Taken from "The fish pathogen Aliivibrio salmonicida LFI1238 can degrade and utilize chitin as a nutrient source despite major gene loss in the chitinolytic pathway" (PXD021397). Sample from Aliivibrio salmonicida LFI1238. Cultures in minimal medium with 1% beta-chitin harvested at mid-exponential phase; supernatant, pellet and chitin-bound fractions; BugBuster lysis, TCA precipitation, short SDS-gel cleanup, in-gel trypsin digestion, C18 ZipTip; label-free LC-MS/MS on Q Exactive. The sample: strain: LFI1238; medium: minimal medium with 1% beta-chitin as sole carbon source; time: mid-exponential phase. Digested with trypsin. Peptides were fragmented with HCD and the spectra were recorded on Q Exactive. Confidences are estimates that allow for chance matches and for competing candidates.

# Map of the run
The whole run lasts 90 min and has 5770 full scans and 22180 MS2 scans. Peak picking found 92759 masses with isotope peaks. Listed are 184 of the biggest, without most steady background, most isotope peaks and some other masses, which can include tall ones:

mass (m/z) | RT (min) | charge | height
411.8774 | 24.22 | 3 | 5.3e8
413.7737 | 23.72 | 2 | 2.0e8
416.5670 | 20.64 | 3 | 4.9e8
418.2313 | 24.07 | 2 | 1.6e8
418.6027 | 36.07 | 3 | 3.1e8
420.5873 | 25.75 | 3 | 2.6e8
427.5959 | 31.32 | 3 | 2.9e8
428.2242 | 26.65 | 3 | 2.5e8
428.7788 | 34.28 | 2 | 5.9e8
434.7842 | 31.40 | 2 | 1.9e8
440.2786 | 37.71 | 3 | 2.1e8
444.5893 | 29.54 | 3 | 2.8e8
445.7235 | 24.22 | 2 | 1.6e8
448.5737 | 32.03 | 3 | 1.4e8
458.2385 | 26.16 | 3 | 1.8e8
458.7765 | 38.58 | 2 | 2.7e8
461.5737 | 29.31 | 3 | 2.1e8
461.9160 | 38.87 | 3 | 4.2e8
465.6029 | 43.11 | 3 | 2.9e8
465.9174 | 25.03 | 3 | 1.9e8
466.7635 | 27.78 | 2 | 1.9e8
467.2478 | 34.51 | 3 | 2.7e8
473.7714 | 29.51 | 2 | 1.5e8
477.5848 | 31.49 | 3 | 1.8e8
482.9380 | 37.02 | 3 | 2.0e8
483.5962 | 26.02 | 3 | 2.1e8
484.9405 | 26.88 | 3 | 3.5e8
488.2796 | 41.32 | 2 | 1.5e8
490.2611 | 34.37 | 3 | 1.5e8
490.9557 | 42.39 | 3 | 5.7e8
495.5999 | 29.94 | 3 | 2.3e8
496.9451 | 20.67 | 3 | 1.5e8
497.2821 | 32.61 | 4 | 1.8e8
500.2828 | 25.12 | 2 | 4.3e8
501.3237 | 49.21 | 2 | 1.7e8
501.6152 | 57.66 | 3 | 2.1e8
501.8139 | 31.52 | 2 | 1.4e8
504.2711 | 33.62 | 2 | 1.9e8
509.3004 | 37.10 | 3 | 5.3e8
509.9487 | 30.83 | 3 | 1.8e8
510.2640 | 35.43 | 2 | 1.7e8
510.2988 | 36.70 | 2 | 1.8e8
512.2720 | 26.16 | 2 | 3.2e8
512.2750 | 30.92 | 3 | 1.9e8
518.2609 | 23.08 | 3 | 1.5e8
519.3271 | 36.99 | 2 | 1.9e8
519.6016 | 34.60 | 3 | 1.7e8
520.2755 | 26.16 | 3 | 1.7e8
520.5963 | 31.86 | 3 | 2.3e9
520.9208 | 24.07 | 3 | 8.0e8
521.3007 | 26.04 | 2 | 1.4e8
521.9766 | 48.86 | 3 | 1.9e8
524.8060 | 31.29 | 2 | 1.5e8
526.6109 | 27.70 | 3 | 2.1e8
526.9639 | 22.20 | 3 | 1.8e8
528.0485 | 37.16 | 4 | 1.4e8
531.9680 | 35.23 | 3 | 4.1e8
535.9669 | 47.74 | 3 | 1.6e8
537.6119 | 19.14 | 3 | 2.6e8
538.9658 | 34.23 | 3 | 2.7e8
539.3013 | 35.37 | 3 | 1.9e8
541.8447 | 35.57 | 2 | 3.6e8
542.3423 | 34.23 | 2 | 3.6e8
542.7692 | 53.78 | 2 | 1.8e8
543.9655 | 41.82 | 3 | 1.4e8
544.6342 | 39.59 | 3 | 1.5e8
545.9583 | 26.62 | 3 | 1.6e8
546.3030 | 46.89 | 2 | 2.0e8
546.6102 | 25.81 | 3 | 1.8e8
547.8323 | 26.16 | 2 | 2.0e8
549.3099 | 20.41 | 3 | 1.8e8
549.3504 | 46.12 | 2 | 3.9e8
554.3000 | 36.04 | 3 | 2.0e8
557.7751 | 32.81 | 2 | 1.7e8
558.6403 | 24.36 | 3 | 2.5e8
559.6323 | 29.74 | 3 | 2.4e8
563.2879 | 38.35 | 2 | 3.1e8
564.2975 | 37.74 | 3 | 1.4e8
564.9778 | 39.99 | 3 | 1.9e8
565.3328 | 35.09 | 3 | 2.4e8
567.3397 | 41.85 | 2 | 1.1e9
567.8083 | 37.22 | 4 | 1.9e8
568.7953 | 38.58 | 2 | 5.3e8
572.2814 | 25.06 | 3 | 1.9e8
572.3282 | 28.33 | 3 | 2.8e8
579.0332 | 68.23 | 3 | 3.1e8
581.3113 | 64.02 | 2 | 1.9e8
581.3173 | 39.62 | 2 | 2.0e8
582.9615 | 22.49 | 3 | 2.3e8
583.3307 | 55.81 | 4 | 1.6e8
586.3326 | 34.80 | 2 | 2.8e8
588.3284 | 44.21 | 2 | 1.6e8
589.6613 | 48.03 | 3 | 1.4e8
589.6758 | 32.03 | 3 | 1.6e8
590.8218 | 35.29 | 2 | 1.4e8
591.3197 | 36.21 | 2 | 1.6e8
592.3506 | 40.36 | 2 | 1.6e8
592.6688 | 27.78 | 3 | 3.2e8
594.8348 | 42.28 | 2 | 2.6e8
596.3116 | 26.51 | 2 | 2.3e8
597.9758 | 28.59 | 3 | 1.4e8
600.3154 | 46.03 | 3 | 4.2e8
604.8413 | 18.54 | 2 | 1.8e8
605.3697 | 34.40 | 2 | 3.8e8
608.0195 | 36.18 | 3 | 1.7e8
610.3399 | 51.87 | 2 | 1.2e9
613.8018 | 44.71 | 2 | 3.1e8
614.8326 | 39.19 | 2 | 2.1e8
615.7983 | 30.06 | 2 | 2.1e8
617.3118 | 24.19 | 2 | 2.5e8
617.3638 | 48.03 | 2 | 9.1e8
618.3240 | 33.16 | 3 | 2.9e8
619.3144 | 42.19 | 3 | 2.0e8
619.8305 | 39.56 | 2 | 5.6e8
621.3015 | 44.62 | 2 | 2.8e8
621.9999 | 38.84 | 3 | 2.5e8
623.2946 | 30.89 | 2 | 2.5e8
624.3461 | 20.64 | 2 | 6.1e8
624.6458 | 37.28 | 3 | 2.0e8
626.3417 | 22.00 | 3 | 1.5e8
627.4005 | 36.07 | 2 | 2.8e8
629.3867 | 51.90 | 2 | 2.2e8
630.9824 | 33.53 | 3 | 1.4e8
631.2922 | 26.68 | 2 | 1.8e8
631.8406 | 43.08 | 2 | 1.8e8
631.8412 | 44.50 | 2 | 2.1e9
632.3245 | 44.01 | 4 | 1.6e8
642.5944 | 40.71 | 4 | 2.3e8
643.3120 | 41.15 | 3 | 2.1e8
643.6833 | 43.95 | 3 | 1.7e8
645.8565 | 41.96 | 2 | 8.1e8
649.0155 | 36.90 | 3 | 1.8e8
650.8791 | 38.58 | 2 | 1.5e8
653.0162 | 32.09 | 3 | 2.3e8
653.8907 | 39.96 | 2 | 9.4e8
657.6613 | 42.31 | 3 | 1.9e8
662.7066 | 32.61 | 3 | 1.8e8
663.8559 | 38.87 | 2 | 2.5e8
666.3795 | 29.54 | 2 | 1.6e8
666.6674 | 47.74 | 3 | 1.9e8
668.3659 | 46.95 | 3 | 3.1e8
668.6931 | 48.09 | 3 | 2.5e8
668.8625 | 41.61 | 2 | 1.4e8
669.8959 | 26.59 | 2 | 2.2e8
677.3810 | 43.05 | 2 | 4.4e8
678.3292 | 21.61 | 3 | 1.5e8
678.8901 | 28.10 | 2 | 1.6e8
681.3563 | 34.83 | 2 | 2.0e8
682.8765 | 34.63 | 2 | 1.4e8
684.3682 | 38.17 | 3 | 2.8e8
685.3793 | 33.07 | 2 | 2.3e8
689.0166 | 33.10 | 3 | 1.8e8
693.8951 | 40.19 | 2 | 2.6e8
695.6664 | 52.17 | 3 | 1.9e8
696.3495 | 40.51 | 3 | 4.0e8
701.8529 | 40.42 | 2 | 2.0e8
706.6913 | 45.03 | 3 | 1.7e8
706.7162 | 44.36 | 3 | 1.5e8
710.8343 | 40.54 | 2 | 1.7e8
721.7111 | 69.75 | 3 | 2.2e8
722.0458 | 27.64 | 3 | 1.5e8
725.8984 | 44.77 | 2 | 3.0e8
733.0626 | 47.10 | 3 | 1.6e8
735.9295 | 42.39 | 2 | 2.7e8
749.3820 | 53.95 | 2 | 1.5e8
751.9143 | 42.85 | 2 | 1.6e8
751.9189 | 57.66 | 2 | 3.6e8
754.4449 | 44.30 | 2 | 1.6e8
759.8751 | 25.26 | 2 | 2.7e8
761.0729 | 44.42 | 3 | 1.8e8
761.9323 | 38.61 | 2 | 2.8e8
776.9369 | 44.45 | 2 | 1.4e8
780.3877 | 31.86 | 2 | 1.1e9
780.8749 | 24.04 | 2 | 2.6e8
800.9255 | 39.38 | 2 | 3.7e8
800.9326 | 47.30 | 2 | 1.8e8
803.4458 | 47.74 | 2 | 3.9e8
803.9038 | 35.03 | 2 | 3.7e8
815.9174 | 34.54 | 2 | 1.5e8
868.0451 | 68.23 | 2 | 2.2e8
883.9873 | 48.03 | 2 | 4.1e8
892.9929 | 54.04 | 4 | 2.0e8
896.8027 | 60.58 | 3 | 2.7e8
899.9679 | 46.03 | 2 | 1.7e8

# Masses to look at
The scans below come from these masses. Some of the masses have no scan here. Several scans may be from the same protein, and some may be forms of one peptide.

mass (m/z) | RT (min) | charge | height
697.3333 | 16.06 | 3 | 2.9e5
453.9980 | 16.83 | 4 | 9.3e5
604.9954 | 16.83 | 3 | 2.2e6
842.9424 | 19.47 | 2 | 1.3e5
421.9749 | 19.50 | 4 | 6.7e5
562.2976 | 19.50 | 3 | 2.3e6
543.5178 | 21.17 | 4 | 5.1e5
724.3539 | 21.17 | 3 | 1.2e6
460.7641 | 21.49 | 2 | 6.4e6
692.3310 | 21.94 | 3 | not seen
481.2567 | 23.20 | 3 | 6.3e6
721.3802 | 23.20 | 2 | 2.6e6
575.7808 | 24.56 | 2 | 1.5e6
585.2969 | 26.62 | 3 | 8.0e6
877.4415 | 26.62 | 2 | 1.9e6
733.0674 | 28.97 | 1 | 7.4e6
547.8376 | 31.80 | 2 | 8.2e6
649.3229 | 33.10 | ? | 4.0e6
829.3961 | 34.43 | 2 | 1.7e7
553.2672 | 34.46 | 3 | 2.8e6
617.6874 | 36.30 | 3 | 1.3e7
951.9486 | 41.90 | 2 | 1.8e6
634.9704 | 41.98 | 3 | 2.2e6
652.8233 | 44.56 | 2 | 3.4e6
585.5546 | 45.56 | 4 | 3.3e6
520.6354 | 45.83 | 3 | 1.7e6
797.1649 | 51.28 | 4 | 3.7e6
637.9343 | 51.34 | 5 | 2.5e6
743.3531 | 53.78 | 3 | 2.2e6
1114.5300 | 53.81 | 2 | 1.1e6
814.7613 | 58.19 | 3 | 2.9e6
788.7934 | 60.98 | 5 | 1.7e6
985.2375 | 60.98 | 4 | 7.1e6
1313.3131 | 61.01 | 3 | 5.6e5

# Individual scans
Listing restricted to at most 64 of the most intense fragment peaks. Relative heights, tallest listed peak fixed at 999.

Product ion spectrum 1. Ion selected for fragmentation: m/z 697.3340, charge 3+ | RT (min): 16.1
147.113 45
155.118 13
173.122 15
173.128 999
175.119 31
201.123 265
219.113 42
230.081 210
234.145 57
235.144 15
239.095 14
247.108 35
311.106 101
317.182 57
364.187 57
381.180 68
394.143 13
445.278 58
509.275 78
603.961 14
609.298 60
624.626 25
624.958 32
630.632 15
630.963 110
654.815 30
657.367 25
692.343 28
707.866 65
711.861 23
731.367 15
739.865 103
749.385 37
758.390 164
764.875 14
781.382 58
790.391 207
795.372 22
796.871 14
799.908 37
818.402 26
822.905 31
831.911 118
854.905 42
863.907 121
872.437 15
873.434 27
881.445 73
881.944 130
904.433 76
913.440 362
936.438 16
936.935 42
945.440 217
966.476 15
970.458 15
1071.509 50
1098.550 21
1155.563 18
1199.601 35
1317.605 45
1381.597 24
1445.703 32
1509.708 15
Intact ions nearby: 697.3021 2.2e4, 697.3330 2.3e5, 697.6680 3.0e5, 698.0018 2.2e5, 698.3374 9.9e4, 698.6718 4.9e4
Top hit: TVYM(+15.99)TGLIRDENGDKM(+15.99)SK
Reliability: confident
Protein: Valine--tRNA ligase (valS, B6EMT0)
Marked peaks:
y1 147.11
a2 173.13
b2 201.12
y2 234.15
int YM(+15.99) 311.11
y3-CH4SO 317.18
b3 364.19
y3 381.18
y4-CH4SO 445.28
y4 509.28
y16^3 630.63
y11^2 654.82
y13-CH4SO^2 707.87
y7-CH4SO 731.37
y13^2 739.87
y14-CH4SO^2 758.39
y14-H2O^2 781.38
y14^2 790.39
y7 795.37
y15-CH4SO^2 831.91
y15-H2O^2 854.91
y15^2 863.91
y16-CH4SO^2 913.44
y16-H2O^2 936.44
y16-NH3^2 936.94
y16^2 945.44

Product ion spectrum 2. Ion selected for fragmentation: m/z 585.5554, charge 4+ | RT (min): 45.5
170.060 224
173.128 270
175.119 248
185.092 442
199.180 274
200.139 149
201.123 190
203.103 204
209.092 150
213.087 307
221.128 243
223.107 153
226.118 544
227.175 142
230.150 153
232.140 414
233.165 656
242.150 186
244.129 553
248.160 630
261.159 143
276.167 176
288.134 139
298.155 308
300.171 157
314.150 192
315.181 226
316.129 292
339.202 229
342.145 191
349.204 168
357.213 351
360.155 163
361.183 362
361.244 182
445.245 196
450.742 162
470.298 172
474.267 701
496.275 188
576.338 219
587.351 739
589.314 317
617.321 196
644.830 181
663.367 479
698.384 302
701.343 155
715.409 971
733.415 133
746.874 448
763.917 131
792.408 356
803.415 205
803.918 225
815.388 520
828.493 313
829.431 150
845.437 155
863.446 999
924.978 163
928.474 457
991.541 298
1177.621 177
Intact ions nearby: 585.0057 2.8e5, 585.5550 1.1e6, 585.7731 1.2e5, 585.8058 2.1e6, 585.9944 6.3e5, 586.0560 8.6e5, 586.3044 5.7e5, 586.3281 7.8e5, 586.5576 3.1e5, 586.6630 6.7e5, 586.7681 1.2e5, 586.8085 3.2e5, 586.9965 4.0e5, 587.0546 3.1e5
Top hit: ETFIDKIWEWKAESGGTITK
Reliability: confident
Protein: Valine--tRNA ligase (valS, B6EMT0)
Marked peaks:
a2 203.10
b2-H2O 213.09
y2-H2O 230.15
y2 248.16
int IDK 357.21
b3-H2O 360.16
y3 361.24
int IDKI 470.30
y10^2 496.28
y6 576.34
y11^2 589.31
y12-H2O^2 644.83
y7 663.37
y13^2 746.87
y8 792.41
y14^2 803.42
y14^2 13C 803.92
y9-H2O 845.44
y9 863.45
y16^2 924.98
y10 991.54
y11 1177.62

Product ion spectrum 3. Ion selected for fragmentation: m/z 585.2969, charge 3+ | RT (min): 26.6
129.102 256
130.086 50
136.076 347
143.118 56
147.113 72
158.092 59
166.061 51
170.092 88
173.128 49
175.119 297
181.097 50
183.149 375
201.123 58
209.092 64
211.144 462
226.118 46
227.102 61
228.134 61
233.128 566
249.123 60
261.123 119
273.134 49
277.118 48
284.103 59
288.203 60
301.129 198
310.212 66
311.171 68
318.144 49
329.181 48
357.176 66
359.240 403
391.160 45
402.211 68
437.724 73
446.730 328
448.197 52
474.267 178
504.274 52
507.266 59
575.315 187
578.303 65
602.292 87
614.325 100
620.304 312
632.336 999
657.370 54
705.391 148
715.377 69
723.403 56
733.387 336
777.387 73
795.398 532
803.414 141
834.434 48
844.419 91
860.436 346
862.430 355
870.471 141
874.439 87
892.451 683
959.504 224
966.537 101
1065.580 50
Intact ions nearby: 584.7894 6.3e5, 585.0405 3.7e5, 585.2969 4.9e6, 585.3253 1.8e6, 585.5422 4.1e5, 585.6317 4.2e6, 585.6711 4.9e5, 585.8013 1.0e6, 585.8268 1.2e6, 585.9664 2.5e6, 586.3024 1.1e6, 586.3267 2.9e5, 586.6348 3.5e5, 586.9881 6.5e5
Top hit: KTFEGGIEPYGTDALR
Reliability: confident
Protein: Valine--tRNA ligase (valS, B6EMT0)
Marked peaks:
Imm-Y 136.08
y1-NH3 158.09
y1 175.12
int EP-H2O 209.09
int EP 227.10
int GGI 228.13
int PY-CO 233.13
int TF 249.12
int PY 261.12
int FE 277.12
y2 288.20
int PYG 318.14
int EGGI 357.18
y3 359.24
int FEGG 391.16
y8-H2O^2 437.72
y8^2 446.73
y4 474.27
y5 575.32
b6-H2O 602.29
y6-H2O 614.33
b6 620.30
y6 632.34
a7 705.39
b7-H2O 715.38
b7 733.39
y7-H2O 777.39
y7 795.40
a8 834.43
b8-H2O 844.42
b8 862.43
y8-H2O 874.44
y8 892.45

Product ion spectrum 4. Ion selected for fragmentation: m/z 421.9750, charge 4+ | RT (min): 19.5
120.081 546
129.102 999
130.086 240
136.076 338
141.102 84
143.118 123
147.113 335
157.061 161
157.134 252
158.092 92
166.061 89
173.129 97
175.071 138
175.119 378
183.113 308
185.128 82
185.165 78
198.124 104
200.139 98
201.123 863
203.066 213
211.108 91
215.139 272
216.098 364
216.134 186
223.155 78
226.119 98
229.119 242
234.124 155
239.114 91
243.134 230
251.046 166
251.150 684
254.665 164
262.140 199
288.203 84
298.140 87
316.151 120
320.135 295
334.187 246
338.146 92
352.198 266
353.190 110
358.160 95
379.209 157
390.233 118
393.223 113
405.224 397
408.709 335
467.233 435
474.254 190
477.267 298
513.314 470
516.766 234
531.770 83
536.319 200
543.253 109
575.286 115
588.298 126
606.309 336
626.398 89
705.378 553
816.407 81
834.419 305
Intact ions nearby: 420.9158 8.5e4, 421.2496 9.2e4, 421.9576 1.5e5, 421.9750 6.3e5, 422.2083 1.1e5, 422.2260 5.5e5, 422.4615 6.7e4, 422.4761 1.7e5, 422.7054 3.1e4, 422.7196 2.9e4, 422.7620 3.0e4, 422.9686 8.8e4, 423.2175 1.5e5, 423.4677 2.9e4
Top hit: LHTAISDLEVESKDK
Reliability: confident
Protein: Valine--tRNA ligase (valS, B6EMT0)
Marked peaks:
y1-H2O 129.10
y1-NH3 130.09
y1 147.11
a2 223.16
b2 251.15
y2 262.14
int ISD-H2O 298.14
int ISD 316.15
b3-H2O 334.19
b3 352.20
y6^2 353.19
int DLE 358.16
y3 390.23
b4-H2O 405.22
y7-H2O^2 408.71
y8^2 474.25
y4 477.27
y9^2 531.77
b5 536.32
y10^2 575.29
y5-H2O 588.30
y5 606.31
y6 705.38
y7-H2O 816.41
y7 834.42

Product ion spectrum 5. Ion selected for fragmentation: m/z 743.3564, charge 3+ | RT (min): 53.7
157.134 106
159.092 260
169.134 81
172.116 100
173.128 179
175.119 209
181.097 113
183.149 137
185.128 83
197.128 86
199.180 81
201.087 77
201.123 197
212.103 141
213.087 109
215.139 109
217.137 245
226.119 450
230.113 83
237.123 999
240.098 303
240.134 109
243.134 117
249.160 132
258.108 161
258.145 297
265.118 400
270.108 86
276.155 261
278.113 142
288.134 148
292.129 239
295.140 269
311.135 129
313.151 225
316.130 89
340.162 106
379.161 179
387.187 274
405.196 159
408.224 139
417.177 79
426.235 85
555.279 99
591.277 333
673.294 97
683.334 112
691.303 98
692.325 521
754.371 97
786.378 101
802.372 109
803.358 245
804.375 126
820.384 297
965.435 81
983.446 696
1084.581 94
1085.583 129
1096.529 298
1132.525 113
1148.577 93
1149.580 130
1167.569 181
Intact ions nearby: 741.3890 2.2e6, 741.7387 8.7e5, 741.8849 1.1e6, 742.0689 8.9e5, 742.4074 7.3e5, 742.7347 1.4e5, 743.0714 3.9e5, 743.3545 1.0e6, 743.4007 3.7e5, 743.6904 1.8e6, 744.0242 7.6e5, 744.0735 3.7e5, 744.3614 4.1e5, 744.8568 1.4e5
Top hit: TYNPQSIEQALYQTWEEK
Reliability: confident
Protein: Valine--tRNA ligase (valS, B6EMT0)
Marked peaks:
int AL-CO 157.13
Imm-W 159.09
int SI-CO 173.13
int AL 185.13
int SI 201.12
int NP 212.10
int IE-CO 215.14
int PQ 226.12
int QT 230.11
a2 237.12
int EQ-H2O 240.10
int IE 243.13
int EQ 258.11
y2-H2O 258.15
b2 265.12
y2 276.16
int YN 278.11
int TW 288.13
int YQ 292.13
int PQS-H2O 295.14
int PQS 313.15
int WE 316.13
int NPQ 340.16
b3 379.16
y3-H2O 387.19
y3 405.20
int TWE 417.18
int PQSI 426.24
int PQSIE 555.28
y4 591.28
b6-H2O 673.29
int PQSIEQ 683.33
b6 691.30
y5 692.33
b7-H2O 786.38
y6-H2O 802.37
y6-NH3 803.36
y6 820.38
y7-H2O 965.44
y7 983.45
y8 1096.53
b10 1132.53
y9 1167.57

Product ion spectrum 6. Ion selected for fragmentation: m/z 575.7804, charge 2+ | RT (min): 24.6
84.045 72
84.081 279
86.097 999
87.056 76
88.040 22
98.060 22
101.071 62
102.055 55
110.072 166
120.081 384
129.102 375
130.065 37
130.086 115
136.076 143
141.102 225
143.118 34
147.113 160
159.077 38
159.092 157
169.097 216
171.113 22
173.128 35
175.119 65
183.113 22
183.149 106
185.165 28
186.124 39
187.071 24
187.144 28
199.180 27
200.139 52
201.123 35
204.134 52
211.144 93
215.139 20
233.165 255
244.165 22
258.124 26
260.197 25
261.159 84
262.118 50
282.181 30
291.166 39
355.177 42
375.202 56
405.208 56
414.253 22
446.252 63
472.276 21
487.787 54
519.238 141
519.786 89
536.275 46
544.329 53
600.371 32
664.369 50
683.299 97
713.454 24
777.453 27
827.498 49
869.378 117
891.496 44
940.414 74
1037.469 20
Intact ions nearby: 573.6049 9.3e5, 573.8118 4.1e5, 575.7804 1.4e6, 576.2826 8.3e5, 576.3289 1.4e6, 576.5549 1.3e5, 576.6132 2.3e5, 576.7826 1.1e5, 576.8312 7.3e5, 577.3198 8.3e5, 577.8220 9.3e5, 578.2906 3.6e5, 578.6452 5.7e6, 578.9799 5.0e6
Top hit: IPAWYDNSGK
Reliability: confident
Protein: Valine--tRNA ligase (valS, B6EMT0)
Marked peaks:
Imm-K-NH3 84.08
Imm-L/I 86.10
Imm-N 87.06
Imm-D 88.04
y1-H2O 129.10
y1-NH3 130.09
Imm-Y 136.08
int PA-CO 141.10
y1 147.11
Imm-W 159.09
int PA 169.10
a2 183.15
y2-H2O 186.12
y2 204.13
b2 211.14
int AW 258.12
b3 282.18
y3 291.17
int PAW 355.18
y4 405.21
y9^2 519.24
y6 683.30
y7 869.38
y8 940.41
y9 1037.47
Probable co-eluting peptide: LFNLKEM(+15.99)LK [z=2] - y2 260.20, b2 261.16, b3 375.20, y4 536.28, y5 664.37, y6 777.45, y7 891.50

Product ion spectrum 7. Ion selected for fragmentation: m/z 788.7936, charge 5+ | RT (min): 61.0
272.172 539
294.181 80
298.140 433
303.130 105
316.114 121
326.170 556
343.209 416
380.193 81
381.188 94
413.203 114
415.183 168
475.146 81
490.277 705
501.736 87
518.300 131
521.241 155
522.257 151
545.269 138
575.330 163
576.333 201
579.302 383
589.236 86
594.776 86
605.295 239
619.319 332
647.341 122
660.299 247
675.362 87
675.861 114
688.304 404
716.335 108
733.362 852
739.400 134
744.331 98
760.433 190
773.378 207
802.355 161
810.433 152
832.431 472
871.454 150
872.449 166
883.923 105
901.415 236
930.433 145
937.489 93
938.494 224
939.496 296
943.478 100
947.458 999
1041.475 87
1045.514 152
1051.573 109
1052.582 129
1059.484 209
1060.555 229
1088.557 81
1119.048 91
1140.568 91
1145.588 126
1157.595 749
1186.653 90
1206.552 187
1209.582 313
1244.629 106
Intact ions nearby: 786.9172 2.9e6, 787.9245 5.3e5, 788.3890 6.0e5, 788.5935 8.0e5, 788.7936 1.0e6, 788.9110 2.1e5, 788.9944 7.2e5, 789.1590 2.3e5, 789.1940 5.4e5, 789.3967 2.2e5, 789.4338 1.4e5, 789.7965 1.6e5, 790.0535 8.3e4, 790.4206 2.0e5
Top hit: VSGHSGYVNTGFVDAEVLKEFLETNSPIDVNEFAPR via the M+2 peak
Reliability: probable
Protein: 5'-nucleotidase (nutA, B6EHI5)
Marked peaks:
y2 272.17
int TNS 303.13
int DAE 316.11
int PID 326.17
y3 343.21
b4 381.19
int SPID 413.20
int VDAE 415.18
y4 490.28
b10^2 501.74
int LKEF 518.30
b11-H2O^2 521.24
y9-NH3^2 522.26
y10^2 579.30
b12-H2O^2 594.78
y5 619.32
b7 688.30
y6-NH3 716.34
y6 733.36
b16-NH3^2 802.36
y7 832.43
b9 901.42
y8-NH3 930.43
y8 947.46
b11-H2O 1041.48
b20^2 1045.51
b11 1059.48
b21^2 1119.05
y10-NH3 1140.57
y10 1157.60
b12 1206.55
y11 1244.63

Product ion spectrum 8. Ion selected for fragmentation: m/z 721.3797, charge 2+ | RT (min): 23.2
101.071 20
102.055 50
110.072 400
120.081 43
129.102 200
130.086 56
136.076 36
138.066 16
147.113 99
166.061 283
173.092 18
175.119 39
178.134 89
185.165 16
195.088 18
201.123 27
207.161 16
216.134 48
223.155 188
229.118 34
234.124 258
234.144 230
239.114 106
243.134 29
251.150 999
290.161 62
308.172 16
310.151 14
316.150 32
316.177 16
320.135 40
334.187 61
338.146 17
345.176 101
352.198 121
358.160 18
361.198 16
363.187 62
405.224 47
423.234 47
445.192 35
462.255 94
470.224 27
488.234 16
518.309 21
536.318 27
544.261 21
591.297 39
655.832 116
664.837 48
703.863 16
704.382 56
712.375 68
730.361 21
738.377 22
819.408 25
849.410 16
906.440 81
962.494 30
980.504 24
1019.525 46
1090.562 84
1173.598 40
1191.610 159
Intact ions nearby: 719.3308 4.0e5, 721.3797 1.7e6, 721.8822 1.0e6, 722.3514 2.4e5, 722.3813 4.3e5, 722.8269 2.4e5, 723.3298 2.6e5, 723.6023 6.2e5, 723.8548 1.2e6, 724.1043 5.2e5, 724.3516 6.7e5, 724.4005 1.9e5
Compared with scan 4, the neutral mass is about 243.13 Da lighter. The peaks in common include scan 4's b2, b3, b5 and y1. Shifted by that mass: scan 4's y4 to 234.14 (y2 here), y5 to 363.19 (y3 here), y6 to 462.26 (y4 here), y7 to 591.30 (y5 here).
Top hit: LHTAISDLEVESK
Reliability: confident
Protein: Valine--tRNA ligase (valS, B6EMT0)
Marked peaks:
Imm-E 102.06
Imm-H 110.07
y1-H2O 129.10
y1-NH3 130.09
y1 147.11
int TA 173.09
int IS 201.12
y2-H2O 216.13
a2 223.16
int DL 229.12
y2 234.14
int HT 239.11
int LE 243.13
b2 251.15
int HTA 310.15
int ISD 316.15
b3-H2O 334.19
y3-H2O 345.18
b3 352.20
int DLE 358.16
y3 363.19
b4-H2O 405.22
b4 423.23
int SDLE 445.19
y4 462.26
b5-H2O 518.31
b5 536.32
y5 591.30
y12-H2O^2 655.83
y12^2 664.84
y6 704.38
p-H2O^2 712.38
b7 738.38
y7 819.41
y8 906.44
b9-H2O 962.49
b9 980.50
y9 1019.53
y10 1090.56
y11-H2O 1173.60
y11 1191.61

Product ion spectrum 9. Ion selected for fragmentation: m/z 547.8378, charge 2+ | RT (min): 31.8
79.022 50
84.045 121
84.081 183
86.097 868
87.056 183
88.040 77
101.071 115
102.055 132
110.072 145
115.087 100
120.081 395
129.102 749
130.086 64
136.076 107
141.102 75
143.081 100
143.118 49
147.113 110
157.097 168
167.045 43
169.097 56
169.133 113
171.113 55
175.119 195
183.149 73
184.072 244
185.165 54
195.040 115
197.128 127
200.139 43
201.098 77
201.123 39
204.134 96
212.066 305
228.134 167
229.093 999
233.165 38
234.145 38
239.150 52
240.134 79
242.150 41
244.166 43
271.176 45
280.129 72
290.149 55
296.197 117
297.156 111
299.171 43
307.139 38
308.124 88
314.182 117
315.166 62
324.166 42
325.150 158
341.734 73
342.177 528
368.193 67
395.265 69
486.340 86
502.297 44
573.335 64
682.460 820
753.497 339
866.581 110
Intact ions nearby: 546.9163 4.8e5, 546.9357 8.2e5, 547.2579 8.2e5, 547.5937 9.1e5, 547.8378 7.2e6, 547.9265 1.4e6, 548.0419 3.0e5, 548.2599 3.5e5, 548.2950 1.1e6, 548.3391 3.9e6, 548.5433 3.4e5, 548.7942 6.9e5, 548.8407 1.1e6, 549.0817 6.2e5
Top hit: NNLAPVVVLR
Reliability: confident
Protein: Valine--tRNA ligase (valS, B6EMT0)
Marked peaks:
Imm-L/I 86.10
a1 87.06
int AP-CO 141.10
int AP 169.10
int PV-CO 169.13
y1 175.12
int PV 197.13
int NL-CO 200.14
a2 201.10
b2-NH3 212.07
int NL 228.13
b2 229.09
y2-NH3 271.18
int PVV 296.20
int NLA 299.17
a3 314.18
b3-H2O 324.17
b3-NH3 325.15
y6^2 341.73
b3 342.18
int PVVV 395.27
y4 486.34
y6 682.46
y7 753.50
y8 866.58

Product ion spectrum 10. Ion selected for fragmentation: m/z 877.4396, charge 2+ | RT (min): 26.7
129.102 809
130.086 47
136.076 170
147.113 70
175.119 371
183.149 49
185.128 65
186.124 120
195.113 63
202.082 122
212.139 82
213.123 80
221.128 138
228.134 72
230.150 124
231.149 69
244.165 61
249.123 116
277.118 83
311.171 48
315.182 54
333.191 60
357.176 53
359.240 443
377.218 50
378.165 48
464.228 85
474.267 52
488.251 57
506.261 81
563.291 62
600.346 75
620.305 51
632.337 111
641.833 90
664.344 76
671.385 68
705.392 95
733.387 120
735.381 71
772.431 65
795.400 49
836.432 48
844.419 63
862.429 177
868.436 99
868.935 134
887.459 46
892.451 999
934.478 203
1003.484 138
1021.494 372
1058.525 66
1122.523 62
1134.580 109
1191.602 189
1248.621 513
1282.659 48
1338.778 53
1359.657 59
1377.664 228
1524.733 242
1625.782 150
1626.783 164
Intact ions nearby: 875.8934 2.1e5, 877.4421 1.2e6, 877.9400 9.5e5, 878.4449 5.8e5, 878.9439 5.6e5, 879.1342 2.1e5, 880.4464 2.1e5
Same neutral mass as scan 3, at another charge and at about the same time. Shared peaks include scan 3's b7, b8, y1, y3, y4, y6, y7 and y8.
Top hit: KTFEGGIEPYGTDALR
Reliability: confident
Protein: Valine--tRNA ligase (valS, B6EMT0)
Marked peaks:
Imm-Y 136.08
y1 175.12
int AL 185.13
b2-H2O 212.14
b2-NH3 213.12
int TF-CO 221.13
int GGI 228.13
b2 230.15
int TF 249.12
int FE 277.12
int EGGI 357.18
y3 359.24
b3 377.22
int TFE 378.17
y4 474.27
b4-H2O 488.25
b4 506.26
b6 620.31
y6 632.34
a7 705.39
b7 733.39
y7 795.40
b8-H2O 844.42
b8 862.43
p-H2O^2 868.44
p-NH3^2 868.94
y8 892.45
y9-H2O 1003.48
y9 1021.49
y10 1134.58
y11 1191.60
y12 1248.62
y13-H2O 1359.66
y13 1377.66
y14 1524.73
y15 1625.78
y15 13C 1626.78

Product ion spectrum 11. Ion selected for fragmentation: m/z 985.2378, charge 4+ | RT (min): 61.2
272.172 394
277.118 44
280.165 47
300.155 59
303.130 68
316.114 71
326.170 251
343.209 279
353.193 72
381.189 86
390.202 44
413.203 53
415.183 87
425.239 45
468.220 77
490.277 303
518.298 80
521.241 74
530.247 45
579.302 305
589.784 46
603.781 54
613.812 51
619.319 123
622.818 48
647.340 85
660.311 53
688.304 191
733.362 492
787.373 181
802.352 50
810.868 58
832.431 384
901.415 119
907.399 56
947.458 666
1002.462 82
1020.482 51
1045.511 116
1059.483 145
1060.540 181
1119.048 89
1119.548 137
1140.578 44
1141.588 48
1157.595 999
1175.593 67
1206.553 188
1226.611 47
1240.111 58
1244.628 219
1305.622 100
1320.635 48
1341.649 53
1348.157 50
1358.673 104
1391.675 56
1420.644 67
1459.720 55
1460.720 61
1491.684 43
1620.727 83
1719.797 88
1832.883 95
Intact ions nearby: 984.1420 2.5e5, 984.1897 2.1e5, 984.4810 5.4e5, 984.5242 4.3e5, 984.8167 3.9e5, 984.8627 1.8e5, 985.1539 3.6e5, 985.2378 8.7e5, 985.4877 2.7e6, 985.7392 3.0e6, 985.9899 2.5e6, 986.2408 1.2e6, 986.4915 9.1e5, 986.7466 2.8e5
Top hit: VSGHSGYVNTGFVDAEVLKEFLETNSPIDVNEFAPR
Reliability: confident
Protein: 5'-nucleotidase (nutA, B6EHI5)
Marked peaks:
y2 272.17
int EF 277.12
int AEV 300.16
int TNS 303.13
int DAE 316.11
int PID 326.17
y3 343.21
a4 353.19
b4 381.19
int EFL 390.20
int SPID 413.20
int VDAE 415.18
int PIDV 425.24
b5 468.22
y4 490.28
int LKEF 518.30
b11-H2O^2 521.24
b11^2 530.25
y10^2 579.30
b12^2 603.78
y11-H2O^2 613.81
y5 619.32
y11^2 622.82
a7 660.31
b7 688.30
y6 733.36
b8 787.37
b16-NH3^2 802.35
b16^2 810.87
y7 832.43
b9 901.42
y8 947.46
b10 1002.46
b20^2 1045.51
b11 1059.48
y9 1060.54
b21^2 1119.05
b21^2 13C 1119.55
y10-NH3 1140.58
y10-NH3 13C 1141.59
y10 1157.60
b22^2 1175.59
b12 1206.55
y11-H2O 1226.61
b23^2 1240.11
y11 1244.63
b13 1305.62
y12-NH3 1341.65
y12 1358.67
b14 1420.64
y13 1459.72
y13 13C 1460.72
b15 1491.68
b16 1620.73
b17 1719.80
b18 1832.88

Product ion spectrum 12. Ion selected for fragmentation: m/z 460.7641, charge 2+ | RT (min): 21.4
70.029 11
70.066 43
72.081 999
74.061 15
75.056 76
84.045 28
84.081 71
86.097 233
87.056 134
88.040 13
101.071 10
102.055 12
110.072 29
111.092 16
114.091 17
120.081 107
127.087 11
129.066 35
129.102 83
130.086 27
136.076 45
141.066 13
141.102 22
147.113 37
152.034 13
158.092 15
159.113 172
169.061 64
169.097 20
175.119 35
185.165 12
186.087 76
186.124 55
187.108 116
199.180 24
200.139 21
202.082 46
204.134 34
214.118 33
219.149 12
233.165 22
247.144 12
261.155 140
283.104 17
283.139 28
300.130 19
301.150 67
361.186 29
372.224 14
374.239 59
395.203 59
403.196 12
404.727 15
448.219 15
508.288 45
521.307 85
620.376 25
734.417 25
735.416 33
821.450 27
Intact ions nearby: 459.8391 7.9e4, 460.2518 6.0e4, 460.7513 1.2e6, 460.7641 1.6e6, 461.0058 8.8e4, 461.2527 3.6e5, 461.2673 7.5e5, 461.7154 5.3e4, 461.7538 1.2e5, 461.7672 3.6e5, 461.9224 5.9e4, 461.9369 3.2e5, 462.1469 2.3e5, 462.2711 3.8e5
Top hit: VSNVFIGGK
Reliability: confident
Protein: 5'-nucleotidase (nutA, B6EHI5)
Marked peaks:
Imm-V 72.08
Imm-K-NH3 84.08
Imm-L/I 86.10
Imm-N 87.06
Imm-F 120.08
y1-H2O 129.10
y1-NH3 130.09
y1 147.11
a2 159.11
b2-H2O 169.10
y2-H2O 186.12
b2 187.11
int SN 202.08
y2 204.13
int NV 214.12
int VF-CO 219.15
int VF 247.14
y3 261.16
b3-H2O 283.14
b3 301.15
int NVF 361.19
y4 374.24
int SNVF 448.22
y5 521.31
y6 620.38
y7 734.42
y8 821.45
Probable co-eluting peptide: GQNLLGYR [z=2] - y1 175.12, b2 186.09, b3 300.13, y3 395.20, y4 508.29, y6 735.42

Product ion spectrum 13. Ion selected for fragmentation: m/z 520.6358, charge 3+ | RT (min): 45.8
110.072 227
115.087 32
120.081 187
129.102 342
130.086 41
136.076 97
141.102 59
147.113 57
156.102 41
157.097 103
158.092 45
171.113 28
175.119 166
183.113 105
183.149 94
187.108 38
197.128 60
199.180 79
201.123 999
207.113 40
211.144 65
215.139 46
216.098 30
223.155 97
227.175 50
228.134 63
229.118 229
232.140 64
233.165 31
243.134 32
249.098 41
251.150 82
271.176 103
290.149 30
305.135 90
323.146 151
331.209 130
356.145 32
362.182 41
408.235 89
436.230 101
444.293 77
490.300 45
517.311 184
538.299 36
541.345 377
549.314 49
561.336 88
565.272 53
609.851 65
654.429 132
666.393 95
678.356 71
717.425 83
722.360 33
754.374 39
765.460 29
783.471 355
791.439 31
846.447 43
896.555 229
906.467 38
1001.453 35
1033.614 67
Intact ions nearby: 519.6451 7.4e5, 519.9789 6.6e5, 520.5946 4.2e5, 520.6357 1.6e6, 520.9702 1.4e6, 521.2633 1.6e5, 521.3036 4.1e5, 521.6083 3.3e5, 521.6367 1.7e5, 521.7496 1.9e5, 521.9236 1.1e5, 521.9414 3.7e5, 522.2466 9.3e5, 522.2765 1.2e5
Top hit: DLIGQHIELPIVGR
Reliability: confident
Protein: Valine--tRNA ligase (valS, B6EMT0)
Marked peaks:
Imm-H 110.07
int VG-CO 129.10
int VG 157.10
y1-NH3 158.09
int IG 171.11
y1 175.12
int LP-CO 183.15
int LI-CO 199.18
a2 201.12
int LP 211.14
int IE-CO 215.14
int HI-CO 223.16
int LI 227.18
b2 229.12
y2 232.14
int IE 243.13
int HI 251.15
y5^2 271.18
int GQH 323.15
y3 331.21
int IGQH 436.23
y4 444.29
y9^2 517.31
y5 541.35
y11^2 609.85
y6 654.43
y12^2 666.39
y7-H2O 765.46
y7 783.47
y8 896.56
b8 906.47
y9 1033.61

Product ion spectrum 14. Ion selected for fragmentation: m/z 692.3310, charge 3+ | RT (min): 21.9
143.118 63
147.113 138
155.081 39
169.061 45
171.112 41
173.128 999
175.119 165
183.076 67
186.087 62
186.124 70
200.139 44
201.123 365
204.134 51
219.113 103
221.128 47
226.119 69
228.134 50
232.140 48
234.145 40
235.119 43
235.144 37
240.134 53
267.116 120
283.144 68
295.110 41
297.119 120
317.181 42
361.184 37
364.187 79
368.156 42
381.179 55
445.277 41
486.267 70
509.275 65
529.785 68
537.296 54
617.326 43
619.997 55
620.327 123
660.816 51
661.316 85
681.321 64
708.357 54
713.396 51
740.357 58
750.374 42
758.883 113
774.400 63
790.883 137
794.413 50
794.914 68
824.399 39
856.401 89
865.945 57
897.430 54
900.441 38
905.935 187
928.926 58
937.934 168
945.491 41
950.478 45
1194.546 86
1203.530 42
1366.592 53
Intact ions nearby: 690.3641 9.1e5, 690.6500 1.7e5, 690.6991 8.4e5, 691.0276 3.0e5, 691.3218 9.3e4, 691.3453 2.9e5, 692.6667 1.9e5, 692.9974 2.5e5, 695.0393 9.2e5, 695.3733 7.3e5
Against scan 1, the neutral mass is about 15.01 Da lighter. The peaks in common include that scan's b2, b3, y1, y2, y3 and y4. Shifted by that mass, divided by the ion's charge: scan 1's y15^2 to 856.40, y16^2 to 937.93.
Top hit: TVYMTGLIRDEN(+0.98)GDKM(+15.99)SK
Reliability: probable
Protein: Valine--tRNA ligase (valS, B6EMT0)
Marked peaks:
int GL-CO 143.12
y1 147.11
int GL 171.11
a2 173.13
b2 201.12
y2 234.15
int YM-CO 267.12
int YM 295.11
y3-CH4SO 317.18
b3 364.19
y3 381.18
y4-CH4SO 445.28
y4 509.28
y6-CH4SO 617.33
y6 681.32
y13-CH4SO^2 708.36
y13^2 740.36
y14-CH4SO^2 758.88
y14^2 790.88
y15-CH4SO^2 824.40
y15^2 856.40
y16-CH4SO^2 905.94
y16-H2O^2 928.93
y16^2 937.93

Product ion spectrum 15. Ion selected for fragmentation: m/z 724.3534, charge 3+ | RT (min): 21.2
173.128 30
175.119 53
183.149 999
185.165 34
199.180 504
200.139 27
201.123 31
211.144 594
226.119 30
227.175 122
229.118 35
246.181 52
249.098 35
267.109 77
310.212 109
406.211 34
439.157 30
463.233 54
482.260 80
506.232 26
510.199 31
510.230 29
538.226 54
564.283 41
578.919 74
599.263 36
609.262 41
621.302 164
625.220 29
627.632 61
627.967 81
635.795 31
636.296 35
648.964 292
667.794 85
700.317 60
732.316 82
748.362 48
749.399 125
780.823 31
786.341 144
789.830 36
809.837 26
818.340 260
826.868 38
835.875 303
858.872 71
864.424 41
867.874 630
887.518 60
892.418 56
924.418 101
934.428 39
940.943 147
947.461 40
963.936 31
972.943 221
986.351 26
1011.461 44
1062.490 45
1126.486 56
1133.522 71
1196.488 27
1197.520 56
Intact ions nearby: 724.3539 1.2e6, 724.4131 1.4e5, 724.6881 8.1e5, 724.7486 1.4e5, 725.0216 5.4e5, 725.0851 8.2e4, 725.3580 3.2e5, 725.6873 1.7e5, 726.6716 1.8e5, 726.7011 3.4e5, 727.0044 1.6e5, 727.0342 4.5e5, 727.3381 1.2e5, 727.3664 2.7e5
Top hit: LIPIVGDEHADM(+15.99)DKGTGC(+57.02)VK
Reliability: confident
Protein: Valine--tRNA ligase (valS, B6EMT0)
Marked peaks:
int IP-CO 183.15
a2 199.18
int IP 211.14
b2 227.18
y2 246.18
int EH-H2O 249.10
int EH 267.11
int PIV 310.21
y3 406.21
int GDEH 439.16
y4 463.23
int PIVGD 482.26
y9^2 506.23
y5 564.28
y11^2 599.26
y6 621.30
y12-CH4SO^2 635.80
y12-CH4SO^2 13C 636.30
y18^3 648.96
y12^2 667.79
y13-CH4SO^2 700.32
y13^2 732.32
y7 749.40
y14-H2O^2 780.82
y15-CH4SO^2 786.34
y14^2 789.83
y15^2 818.34
y16-CH4SO^2 835.88
y16-H2O^2 858.87
y8 864.42
y16^2 867.87
y17-CH4SO^2 892.42
y17^2 924.42
y18-CH4SO^2 940.94
y9-CH4SO 947.46
y18-H2O^2 963.94
y18^2 972.94
y9 1011.46
y10-CH4SO 1062.49
y10 1126.49
y11-CH4SO 1133.52
y11 1197.52

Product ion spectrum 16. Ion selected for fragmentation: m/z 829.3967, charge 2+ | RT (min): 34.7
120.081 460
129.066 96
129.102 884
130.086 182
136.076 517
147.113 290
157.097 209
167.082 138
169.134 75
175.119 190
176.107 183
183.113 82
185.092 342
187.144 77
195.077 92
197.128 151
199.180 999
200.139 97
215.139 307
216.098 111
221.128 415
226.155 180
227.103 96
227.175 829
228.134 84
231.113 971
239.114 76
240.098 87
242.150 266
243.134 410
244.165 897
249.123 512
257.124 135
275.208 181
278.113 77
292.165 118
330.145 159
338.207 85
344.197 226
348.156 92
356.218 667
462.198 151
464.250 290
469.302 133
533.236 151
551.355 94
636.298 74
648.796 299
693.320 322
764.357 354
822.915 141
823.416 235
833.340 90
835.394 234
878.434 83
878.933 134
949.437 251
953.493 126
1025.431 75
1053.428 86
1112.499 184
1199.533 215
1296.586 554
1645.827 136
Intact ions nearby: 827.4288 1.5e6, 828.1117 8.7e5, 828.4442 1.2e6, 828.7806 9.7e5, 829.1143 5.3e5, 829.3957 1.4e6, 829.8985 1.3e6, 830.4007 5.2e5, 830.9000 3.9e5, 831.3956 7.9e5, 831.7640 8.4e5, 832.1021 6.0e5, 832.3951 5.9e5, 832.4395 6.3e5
Top hit: FTIPSYNAAGGDGYPK
Reliability: confident
Protein: 5'-nucleotidase (nutA, B6EHI5)
Marked peaks:
Imm-F 120.08
int AG 129.07
y1-H2O 129.10
y1-NH3 130.09
Imm-Y 136.08
y1 147.11
int PS-CO 157.10
int PS-H2O 167.08
int PS 185.09
int TI-CO 187.14
int TI-H2O 197.13
int TI 215.14
a2 221.13
y2-H2O 226.16
b2-H2O 231.11
y2 244.17
b2 249.12
int NAA 257.12
int YN 278.11
int PSY-H2O 330.15
b3-H2O 344.20
int PSY 348.16
int PSYN 462.20
y4 464.25
int PSYNA 533.24
y6 636.30
y13^2 648.80
y7 693.32
y8 764.36
y9 835.39
y10 949.44
y11 1112.50
y12 1199.53
y13 1296.59

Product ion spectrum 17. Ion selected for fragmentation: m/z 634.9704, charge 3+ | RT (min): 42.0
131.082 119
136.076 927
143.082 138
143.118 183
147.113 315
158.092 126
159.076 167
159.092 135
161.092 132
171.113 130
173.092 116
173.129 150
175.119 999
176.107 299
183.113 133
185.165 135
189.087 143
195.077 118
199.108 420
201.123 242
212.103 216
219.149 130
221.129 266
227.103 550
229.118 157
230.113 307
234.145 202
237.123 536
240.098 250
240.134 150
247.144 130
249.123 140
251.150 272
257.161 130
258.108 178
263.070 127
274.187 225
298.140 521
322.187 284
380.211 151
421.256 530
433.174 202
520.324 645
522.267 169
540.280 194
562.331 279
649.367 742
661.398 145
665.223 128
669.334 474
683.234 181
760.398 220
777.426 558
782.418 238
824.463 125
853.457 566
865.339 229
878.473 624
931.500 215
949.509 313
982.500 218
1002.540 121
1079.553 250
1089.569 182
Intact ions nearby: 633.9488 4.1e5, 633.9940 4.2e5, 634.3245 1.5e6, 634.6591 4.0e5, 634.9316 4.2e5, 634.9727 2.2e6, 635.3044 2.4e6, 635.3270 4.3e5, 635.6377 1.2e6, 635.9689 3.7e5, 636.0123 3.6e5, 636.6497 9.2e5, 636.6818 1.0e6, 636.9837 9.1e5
Top hit: FTM(+15.99)DDGLSAATQEVFVR
Reliability: confident
Protein: Valine--tRNA ligase (valS, B6EMT0)
Marked peaks:
y1-NH3 158.09
y1 175.12
int SAA-H2O 212.10
a2 221.13
int SAA 230.11
b2 249.12
y2-NH3 257.16
y2 274.19
y6-H2O^2 380.21
y3 421.26
y4 520.32
y5 649.37
b6-H2O 665.22
b6 683.23
y6-NH3 760.40
y6 777.43
b8-H2O 865.34
y7 878.47
y8-H2O 931.50
y8 949.51
y9-H2O 1002.54
y10-H2O 1089.57

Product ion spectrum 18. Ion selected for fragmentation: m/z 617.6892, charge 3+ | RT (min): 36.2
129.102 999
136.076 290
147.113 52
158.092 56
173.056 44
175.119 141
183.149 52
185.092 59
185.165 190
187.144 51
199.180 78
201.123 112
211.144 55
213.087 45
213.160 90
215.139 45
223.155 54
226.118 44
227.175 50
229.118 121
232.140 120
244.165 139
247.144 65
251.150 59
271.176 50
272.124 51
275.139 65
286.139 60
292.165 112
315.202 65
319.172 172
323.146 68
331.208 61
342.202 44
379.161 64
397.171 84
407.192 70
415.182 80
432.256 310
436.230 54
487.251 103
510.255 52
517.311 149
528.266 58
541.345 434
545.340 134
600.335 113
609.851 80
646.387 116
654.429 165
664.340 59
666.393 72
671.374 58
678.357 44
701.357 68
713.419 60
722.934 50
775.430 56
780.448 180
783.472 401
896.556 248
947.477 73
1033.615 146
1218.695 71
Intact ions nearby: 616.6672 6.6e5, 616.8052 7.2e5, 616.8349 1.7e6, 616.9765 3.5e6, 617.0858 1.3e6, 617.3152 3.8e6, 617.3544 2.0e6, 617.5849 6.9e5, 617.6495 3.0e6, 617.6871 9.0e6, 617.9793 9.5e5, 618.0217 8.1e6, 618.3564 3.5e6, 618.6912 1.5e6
Compared with scan 13, the neutral mass is about 291.16 Da heavier. The peaks in common include scan 13's y5^2, y6, y7, y8, y9, y9^2, y11^2 and y12^2.
Top hit: YKDLIGQHIELPIVGR
Reliability: confident
Protein: Valine--tRNA ligase (valS, B6EMT0)
Marked peaks:
Imm-Y 136.08
y1-NH3 158.09
y1 175.12
y2 232.14
y5^2 271.18
b2-NH3 275.14
b2 292.17
int GQH 323.15
y3 331.21
int DLI 342.20
b3 407.19
int IGQH 436.23
y9^2 517.31
y5 541.35
y11^2 609.85
y6 654.43
y12^2 666.39
y13^2 722.93
y14^2 780.45
y7 783.47
y8 896.56
y9 1033.62
y11 1218.70
Probable co-eluting peptide: ETTTIIDGAGDETIISGR [z=3] - y3 319.17, y4 432.26, y5 545.34, y6 646.39, y7 775.43, y9 947.48

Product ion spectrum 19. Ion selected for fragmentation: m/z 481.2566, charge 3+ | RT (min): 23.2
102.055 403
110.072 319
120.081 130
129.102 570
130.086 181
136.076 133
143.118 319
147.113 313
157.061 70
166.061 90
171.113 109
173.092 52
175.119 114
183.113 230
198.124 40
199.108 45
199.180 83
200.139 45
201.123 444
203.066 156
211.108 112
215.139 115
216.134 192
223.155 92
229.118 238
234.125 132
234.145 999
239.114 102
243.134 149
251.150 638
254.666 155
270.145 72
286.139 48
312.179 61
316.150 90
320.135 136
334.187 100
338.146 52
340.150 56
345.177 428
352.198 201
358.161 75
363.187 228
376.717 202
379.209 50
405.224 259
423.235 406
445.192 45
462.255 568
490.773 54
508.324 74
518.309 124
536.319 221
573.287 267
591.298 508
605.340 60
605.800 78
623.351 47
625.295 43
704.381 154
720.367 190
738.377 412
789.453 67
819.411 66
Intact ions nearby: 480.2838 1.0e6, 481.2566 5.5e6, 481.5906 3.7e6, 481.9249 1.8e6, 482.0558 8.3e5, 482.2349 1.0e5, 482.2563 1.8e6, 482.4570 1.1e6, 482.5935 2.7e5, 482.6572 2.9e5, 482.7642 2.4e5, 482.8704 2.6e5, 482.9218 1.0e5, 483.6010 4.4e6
The same neutral mass as scan 8, in a different charge state and at about the same time. Shared peaks include that scan's b7, y1, y2, y3, y4, y5, y6 and y7.
Top hit: LHTAISDLEVESK
Reliability: confident
Protein: Valine--tRNA ligase (valS, B6EMT0)
Marked peaks:
Imm-E 102.06
Imm-H 110.07
y1-H2O 129.10
y1-NH3 130.09
y1 147.11
y3-H2O^2 173.09
int IS-H2O 183.11
int IS 201.12
int SD 203.07
int LE-CO 215.14
y2-H2O 216.13
a2 223.16
int DL 229.12
y2 234.15
int HT 239.11
int LE 243.13
b2 251.15
b6^2 312.18
int ISD 316.15
b3-H2O 334.19
int DLE-H2O 340.15
y3-H2O 345.18
b3 352.20
int DLE 358.16
y3 363.19
b4-H2O 405.22
b4 423.24
int SDLE 445.19
y4 462.26
a5 508.32
b5-H2O 518.31
b5 536.32
y5-H2O 573.29
y5 591.30
b6-H2O 605.34
b6 623.35
y6 704.38
b7-H2O 720.37
b7 738.38
y7 819.41

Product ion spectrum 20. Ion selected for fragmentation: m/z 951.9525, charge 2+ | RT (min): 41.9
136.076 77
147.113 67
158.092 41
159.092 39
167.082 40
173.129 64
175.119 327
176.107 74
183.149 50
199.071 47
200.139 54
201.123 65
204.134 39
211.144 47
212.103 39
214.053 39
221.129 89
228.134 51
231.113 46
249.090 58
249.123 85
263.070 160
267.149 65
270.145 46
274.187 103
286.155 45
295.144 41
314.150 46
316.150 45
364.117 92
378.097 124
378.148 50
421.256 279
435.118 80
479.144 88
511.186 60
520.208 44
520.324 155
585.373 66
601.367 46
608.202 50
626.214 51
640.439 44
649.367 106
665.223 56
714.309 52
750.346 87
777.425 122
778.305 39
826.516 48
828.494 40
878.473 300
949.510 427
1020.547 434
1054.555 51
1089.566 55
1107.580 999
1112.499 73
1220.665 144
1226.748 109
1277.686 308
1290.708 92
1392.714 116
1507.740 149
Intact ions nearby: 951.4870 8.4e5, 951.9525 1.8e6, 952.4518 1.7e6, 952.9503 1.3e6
Same neutral mass as scan 17, at another charge and at about the same time. Recurring here: scan 17's y1, y2, y3, y4, y5, y6, y7 and y8.
Top hit: FTM(+15.99)DDGLSAATQEVFVR
Reliability: confident
Protein: Valine--tRNA ligase (valS, B6EMT0)
Marked peaks:
y1-NH3 158.09
int LS-CO 173.13
y1 175.12
int LS 201.12
a2 221.13
b2-H2O 231.11
int TM(+15.99) 249.09
b2 249.12
int M(+15.99)D 263.07
y2 274.19
int TM(+15.99)D 364.12
int M(+15.99)DD 378.10
b3-H2O 378.15
y3 421.26
int M(+15.99)DDG 435.12
int TM(+15.99)DD 479.14
b4 511.19
y4 520.32
b5-H2O 608.20
b5 626.21
y5 649.37
b6-H2O 665.22
y6 777.43
b7-H2O 778.31
y7 878.47
y8 949.51
y9 1020.55
y10-H2O 1089.57
y10 1107.58
y11 1220.67
y12 1277.69
y13 1392.71
y14 1507.74

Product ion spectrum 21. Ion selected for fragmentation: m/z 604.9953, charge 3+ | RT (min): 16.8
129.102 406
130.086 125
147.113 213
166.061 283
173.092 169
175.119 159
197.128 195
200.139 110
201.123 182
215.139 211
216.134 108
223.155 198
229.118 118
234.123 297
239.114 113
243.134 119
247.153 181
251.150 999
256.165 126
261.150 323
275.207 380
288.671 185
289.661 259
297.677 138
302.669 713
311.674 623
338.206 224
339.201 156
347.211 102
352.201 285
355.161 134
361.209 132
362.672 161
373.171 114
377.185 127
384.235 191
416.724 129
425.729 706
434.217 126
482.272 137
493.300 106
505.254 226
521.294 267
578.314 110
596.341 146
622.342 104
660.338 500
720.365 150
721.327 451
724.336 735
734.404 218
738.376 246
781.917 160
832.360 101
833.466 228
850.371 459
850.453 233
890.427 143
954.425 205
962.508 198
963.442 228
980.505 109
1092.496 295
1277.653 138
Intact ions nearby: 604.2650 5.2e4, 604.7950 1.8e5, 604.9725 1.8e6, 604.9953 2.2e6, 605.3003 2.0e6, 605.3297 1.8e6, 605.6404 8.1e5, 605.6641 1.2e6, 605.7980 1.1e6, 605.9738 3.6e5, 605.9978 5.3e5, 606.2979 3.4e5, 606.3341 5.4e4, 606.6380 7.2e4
Against scan 4, this peptide measures about 128.09 Da heavier. The peaks in common include that scan's b2, b3 and y1. Shifted by that mass: scan 4's y5 to 734.40 (y6 here), y6 to 833.47 (y7 here), y7 to 962.51 (y8 here).
Top hit: LHTAISDLEVESKDKK
Reliability: confident
Protein: Valine--tRNA ligase (valS, B6EMT0)
Marked peaks:
y1-H2O 129.10
y1-NH3 130.09
y1 147.11
a2 223.16
b2 251.15
y2 275.21
b3 352.20
b7-H2O 720.37
y6 734.40
b7 738.38
y14^2 781.92
y7 833.47
y15^2 850.45
y8 962.51
b9 980.51
y11 1277.65
Probable co-eluting peptide: RINHTVELEDTAC(+57.02)VR [z=3] - y1 175.12, b3 384.24, y3 434.22, y4 505.25, b4 521.29, b5 622.34, y6 721.33, y7 850.37, y9 1092.50

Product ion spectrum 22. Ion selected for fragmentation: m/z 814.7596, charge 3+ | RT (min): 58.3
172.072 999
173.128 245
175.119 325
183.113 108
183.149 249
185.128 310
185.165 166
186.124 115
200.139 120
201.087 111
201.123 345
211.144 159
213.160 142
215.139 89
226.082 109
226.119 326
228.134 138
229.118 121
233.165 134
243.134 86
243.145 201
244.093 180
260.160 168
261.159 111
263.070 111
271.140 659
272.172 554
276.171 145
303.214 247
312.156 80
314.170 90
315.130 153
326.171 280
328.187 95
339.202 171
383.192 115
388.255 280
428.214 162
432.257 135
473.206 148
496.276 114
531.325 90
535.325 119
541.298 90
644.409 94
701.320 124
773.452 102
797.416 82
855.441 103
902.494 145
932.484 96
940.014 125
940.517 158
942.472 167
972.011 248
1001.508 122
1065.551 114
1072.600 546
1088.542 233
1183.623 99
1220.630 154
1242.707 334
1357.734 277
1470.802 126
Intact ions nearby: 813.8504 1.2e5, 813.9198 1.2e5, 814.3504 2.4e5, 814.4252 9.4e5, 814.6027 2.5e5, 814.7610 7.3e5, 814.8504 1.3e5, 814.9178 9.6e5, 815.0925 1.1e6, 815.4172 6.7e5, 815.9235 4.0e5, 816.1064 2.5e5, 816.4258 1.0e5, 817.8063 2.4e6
Top hit: GNVLDPIDM(+15.99)IDGIGLEELVEKR via the M+1 peak
Reliability: confident
Protein: Valine--tRNA ligase (valS, B6EMT0)
Marked peaks:
b2 172.07
y1 175.12
int GIG 228.13
a3 243.15
b3 271.14
y2 303.21
int LDP 326.17
int VLD 328.19
y3 432.26
int PIDM(+15.99) 473.21
y4 531.33
y5 644.41
int PIDM(+15.99)ID 701.32
y6 773.45
y7 902.49
y17-CH4SO^2 940.01
y17-CH4SO^2 13C 940.52
y17^2 972.01
y9 1072.60
y21-H2O^2 1183.62
y11 1242.71
y12 1357.73

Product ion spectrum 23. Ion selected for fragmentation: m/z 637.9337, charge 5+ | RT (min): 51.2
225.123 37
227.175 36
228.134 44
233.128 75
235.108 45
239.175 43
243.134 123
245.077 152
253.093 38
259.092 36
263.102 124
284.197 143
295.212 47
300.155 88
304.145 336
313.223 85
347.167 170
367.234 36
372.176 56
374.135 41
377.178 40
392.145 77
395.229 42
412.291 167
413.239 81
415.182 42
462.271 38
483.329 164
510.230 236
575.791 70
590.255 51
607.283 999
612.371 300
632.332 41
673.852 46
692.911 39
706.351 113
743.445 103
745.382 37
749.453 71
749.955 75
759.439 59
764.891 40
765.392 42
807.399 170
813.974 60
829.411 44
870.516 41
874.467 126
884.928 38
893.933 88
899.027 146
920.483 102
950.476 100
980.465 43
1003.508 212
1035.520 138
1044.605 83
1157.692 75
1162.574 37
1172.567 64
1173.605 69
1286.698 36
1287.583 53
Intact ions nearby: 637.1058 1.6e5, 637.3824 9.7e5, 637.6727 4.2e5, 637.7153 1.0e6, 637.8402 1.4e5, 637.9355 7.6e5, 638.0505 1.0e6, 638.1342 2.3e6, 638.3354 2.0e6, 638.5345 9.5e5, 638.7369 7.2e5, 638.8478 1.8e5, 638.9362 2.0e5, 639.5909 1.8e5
Top hit: KAIVAEFDELGLLEEIKDHDLTVPYGDR
Reliability: confident
Protein: Valine--tRNA ligase (valS, B6EMT0)
Marked peaks:
int EL-H2O 225.12
int LL 227.18
int FD-CO 235.11
int EL 243.13
int DE 245.08
int DH 253.09
int EE 259.09
int FD 263.10
b3-H2O 295.21
int VAE 300.16
y5^2 304.15
b3 313.22
y3 347.17
int LEE 372.18
int EFD-H2O 374.14
int EFD 392.15
b4 412.29
int DELG 415.18
b5 483.33
y4 510.23
y5-NH3 590.26
y5 607.28
b6 612.37
y6 706.35
b7 759.44
y13^2 764.89
y13^2 13C 765.39
y7 807.40
y14^2 829.41
b8 874.47
y15-H2O^2 884.93
y15^2 893.93
y8 920.48
y16^2 950.48
b9 1003.51
y10 1172.57
b11 1173.61
b12 1286.70
Probable co-eluting peptide: IGLELNIISDKEALLLR [z=3] - b3 284.20, b4 413.24, y9 1044.61, y10 1157.69

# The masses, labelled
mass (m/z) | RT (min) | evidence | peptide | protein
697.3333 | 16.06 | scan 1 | TVYM(+15.99)TGLIRDENGDKM(+15.99)SK | valS
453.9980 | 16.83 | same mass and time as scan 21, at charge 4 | LHTAISDLEVESKDKK | valS
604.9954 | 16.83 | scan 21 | LHTAISDLEVESKDKK | valS
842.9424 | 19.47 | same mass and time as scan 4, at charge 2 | LHTAISDLEVESKDK | valS
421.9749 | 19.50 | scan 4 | LHTAISDLEVESKDK | valS
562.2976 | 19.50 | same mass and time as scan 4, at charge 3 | LHTAISDLEVESKDK | valS
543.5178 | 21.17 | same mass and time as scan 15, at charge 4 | LIPIVGDEHADM(+15.99)DKGTGC(+57.02)VK | valS
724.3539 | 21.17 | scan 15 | LIPIVGDEHADM(+15.99)DKGTGC(+57.02)VK | valS
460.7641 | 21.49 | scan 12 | VSNVFIGGK | nutA
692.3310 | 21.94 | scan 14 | TVYMTGLIRDEN(+0.98)GDKM(+15.99)SK | valS
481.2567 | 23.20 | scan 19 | LHTAISDLEVESK | valS
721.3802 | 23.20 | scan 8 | LHTAISDLEVESK | valS
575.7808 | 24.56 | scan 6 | IPAWYDNSGK | valS
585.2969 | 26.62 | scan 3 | KTFEGGIEPYGTDALR | valS
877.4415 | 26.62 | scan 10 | KTFEGGIEPYGTDALR | valS
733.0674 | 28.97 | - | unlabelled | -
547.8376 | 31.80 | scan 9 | NNLAPVVVLR | valS
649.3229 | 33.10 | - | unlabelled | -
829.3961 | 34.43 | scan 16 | FTIPSYNAAGGDGYPK | nutA
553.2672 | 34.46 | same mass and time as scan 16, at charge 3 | FTIPSYNAAGGDGYPK | nutA
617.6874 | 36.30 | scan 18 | YKDLIGQHIELPIVGR | valS
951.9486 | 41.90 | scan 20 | FTM(+15.99)DDGLSAATQEVFVR | valS
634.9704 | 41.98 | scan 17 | FTM(+15.99)DDGLSAATQEVFVR | valS
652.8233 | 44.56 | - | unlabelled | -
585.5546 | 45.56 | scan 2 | ETFIDKIWEWKAESGGTITK | valS
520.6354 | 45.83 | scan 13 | DLIGQHIELPIVGR | valS
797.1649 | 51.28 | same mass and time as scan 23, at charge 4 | KAIVAEFDELGLLEEIKDHDLTVPYGDR | valS
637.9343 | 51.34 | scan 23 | KAIVAEFDELGLLEEIKDHDLTVPYGDR | valS
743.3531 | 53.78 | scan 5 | TYNPQSIEQALYQTWEEK | valS
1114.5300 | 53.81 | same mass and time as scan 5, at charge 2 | TYNPQSIEQALYQTWEEK | valS
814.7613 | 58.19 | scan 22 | GNVLDPIDM(+15.99)IDGIGLEELVEKR via the M+1 peak | valS
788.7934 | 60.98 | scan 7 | VSGHSGYVNTGFVDAEVLKEFLETNSPIDVNEFAPR via the M+2 peak | nutA
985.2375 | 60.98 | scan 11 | VSGHSGYVNTGFVDAEVLKEFLETNSPIDVNEFAPR | nutA
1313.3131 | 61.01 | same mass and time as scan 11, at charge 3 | VSGHSGYVNTGFVDAEVLKEFLETNSPIDVNEFAPR | nutA

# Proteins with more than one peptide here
- Scans 1, 2, 3, 4, 5, 6, 8, 9, 10, 13, 14, 15, 17, 18, 19, 20, 21, 22 and 23: 15 peptides of Valine--tRNA ligase (valS, B6EMT0). These scans cover residues 4-21, 108-127, 143-159, 179-194, 242-277, 342-369, 435-444, 458-467, 540-557, 560-581 and 600-615 of its 953 residues.
- Scans 7, 11, 12 and 16: 3 peptides of 5'-nucleotidase (nutA, B6EHI5). These scans cover residues 478-486 and 496-547 of its 553 residues.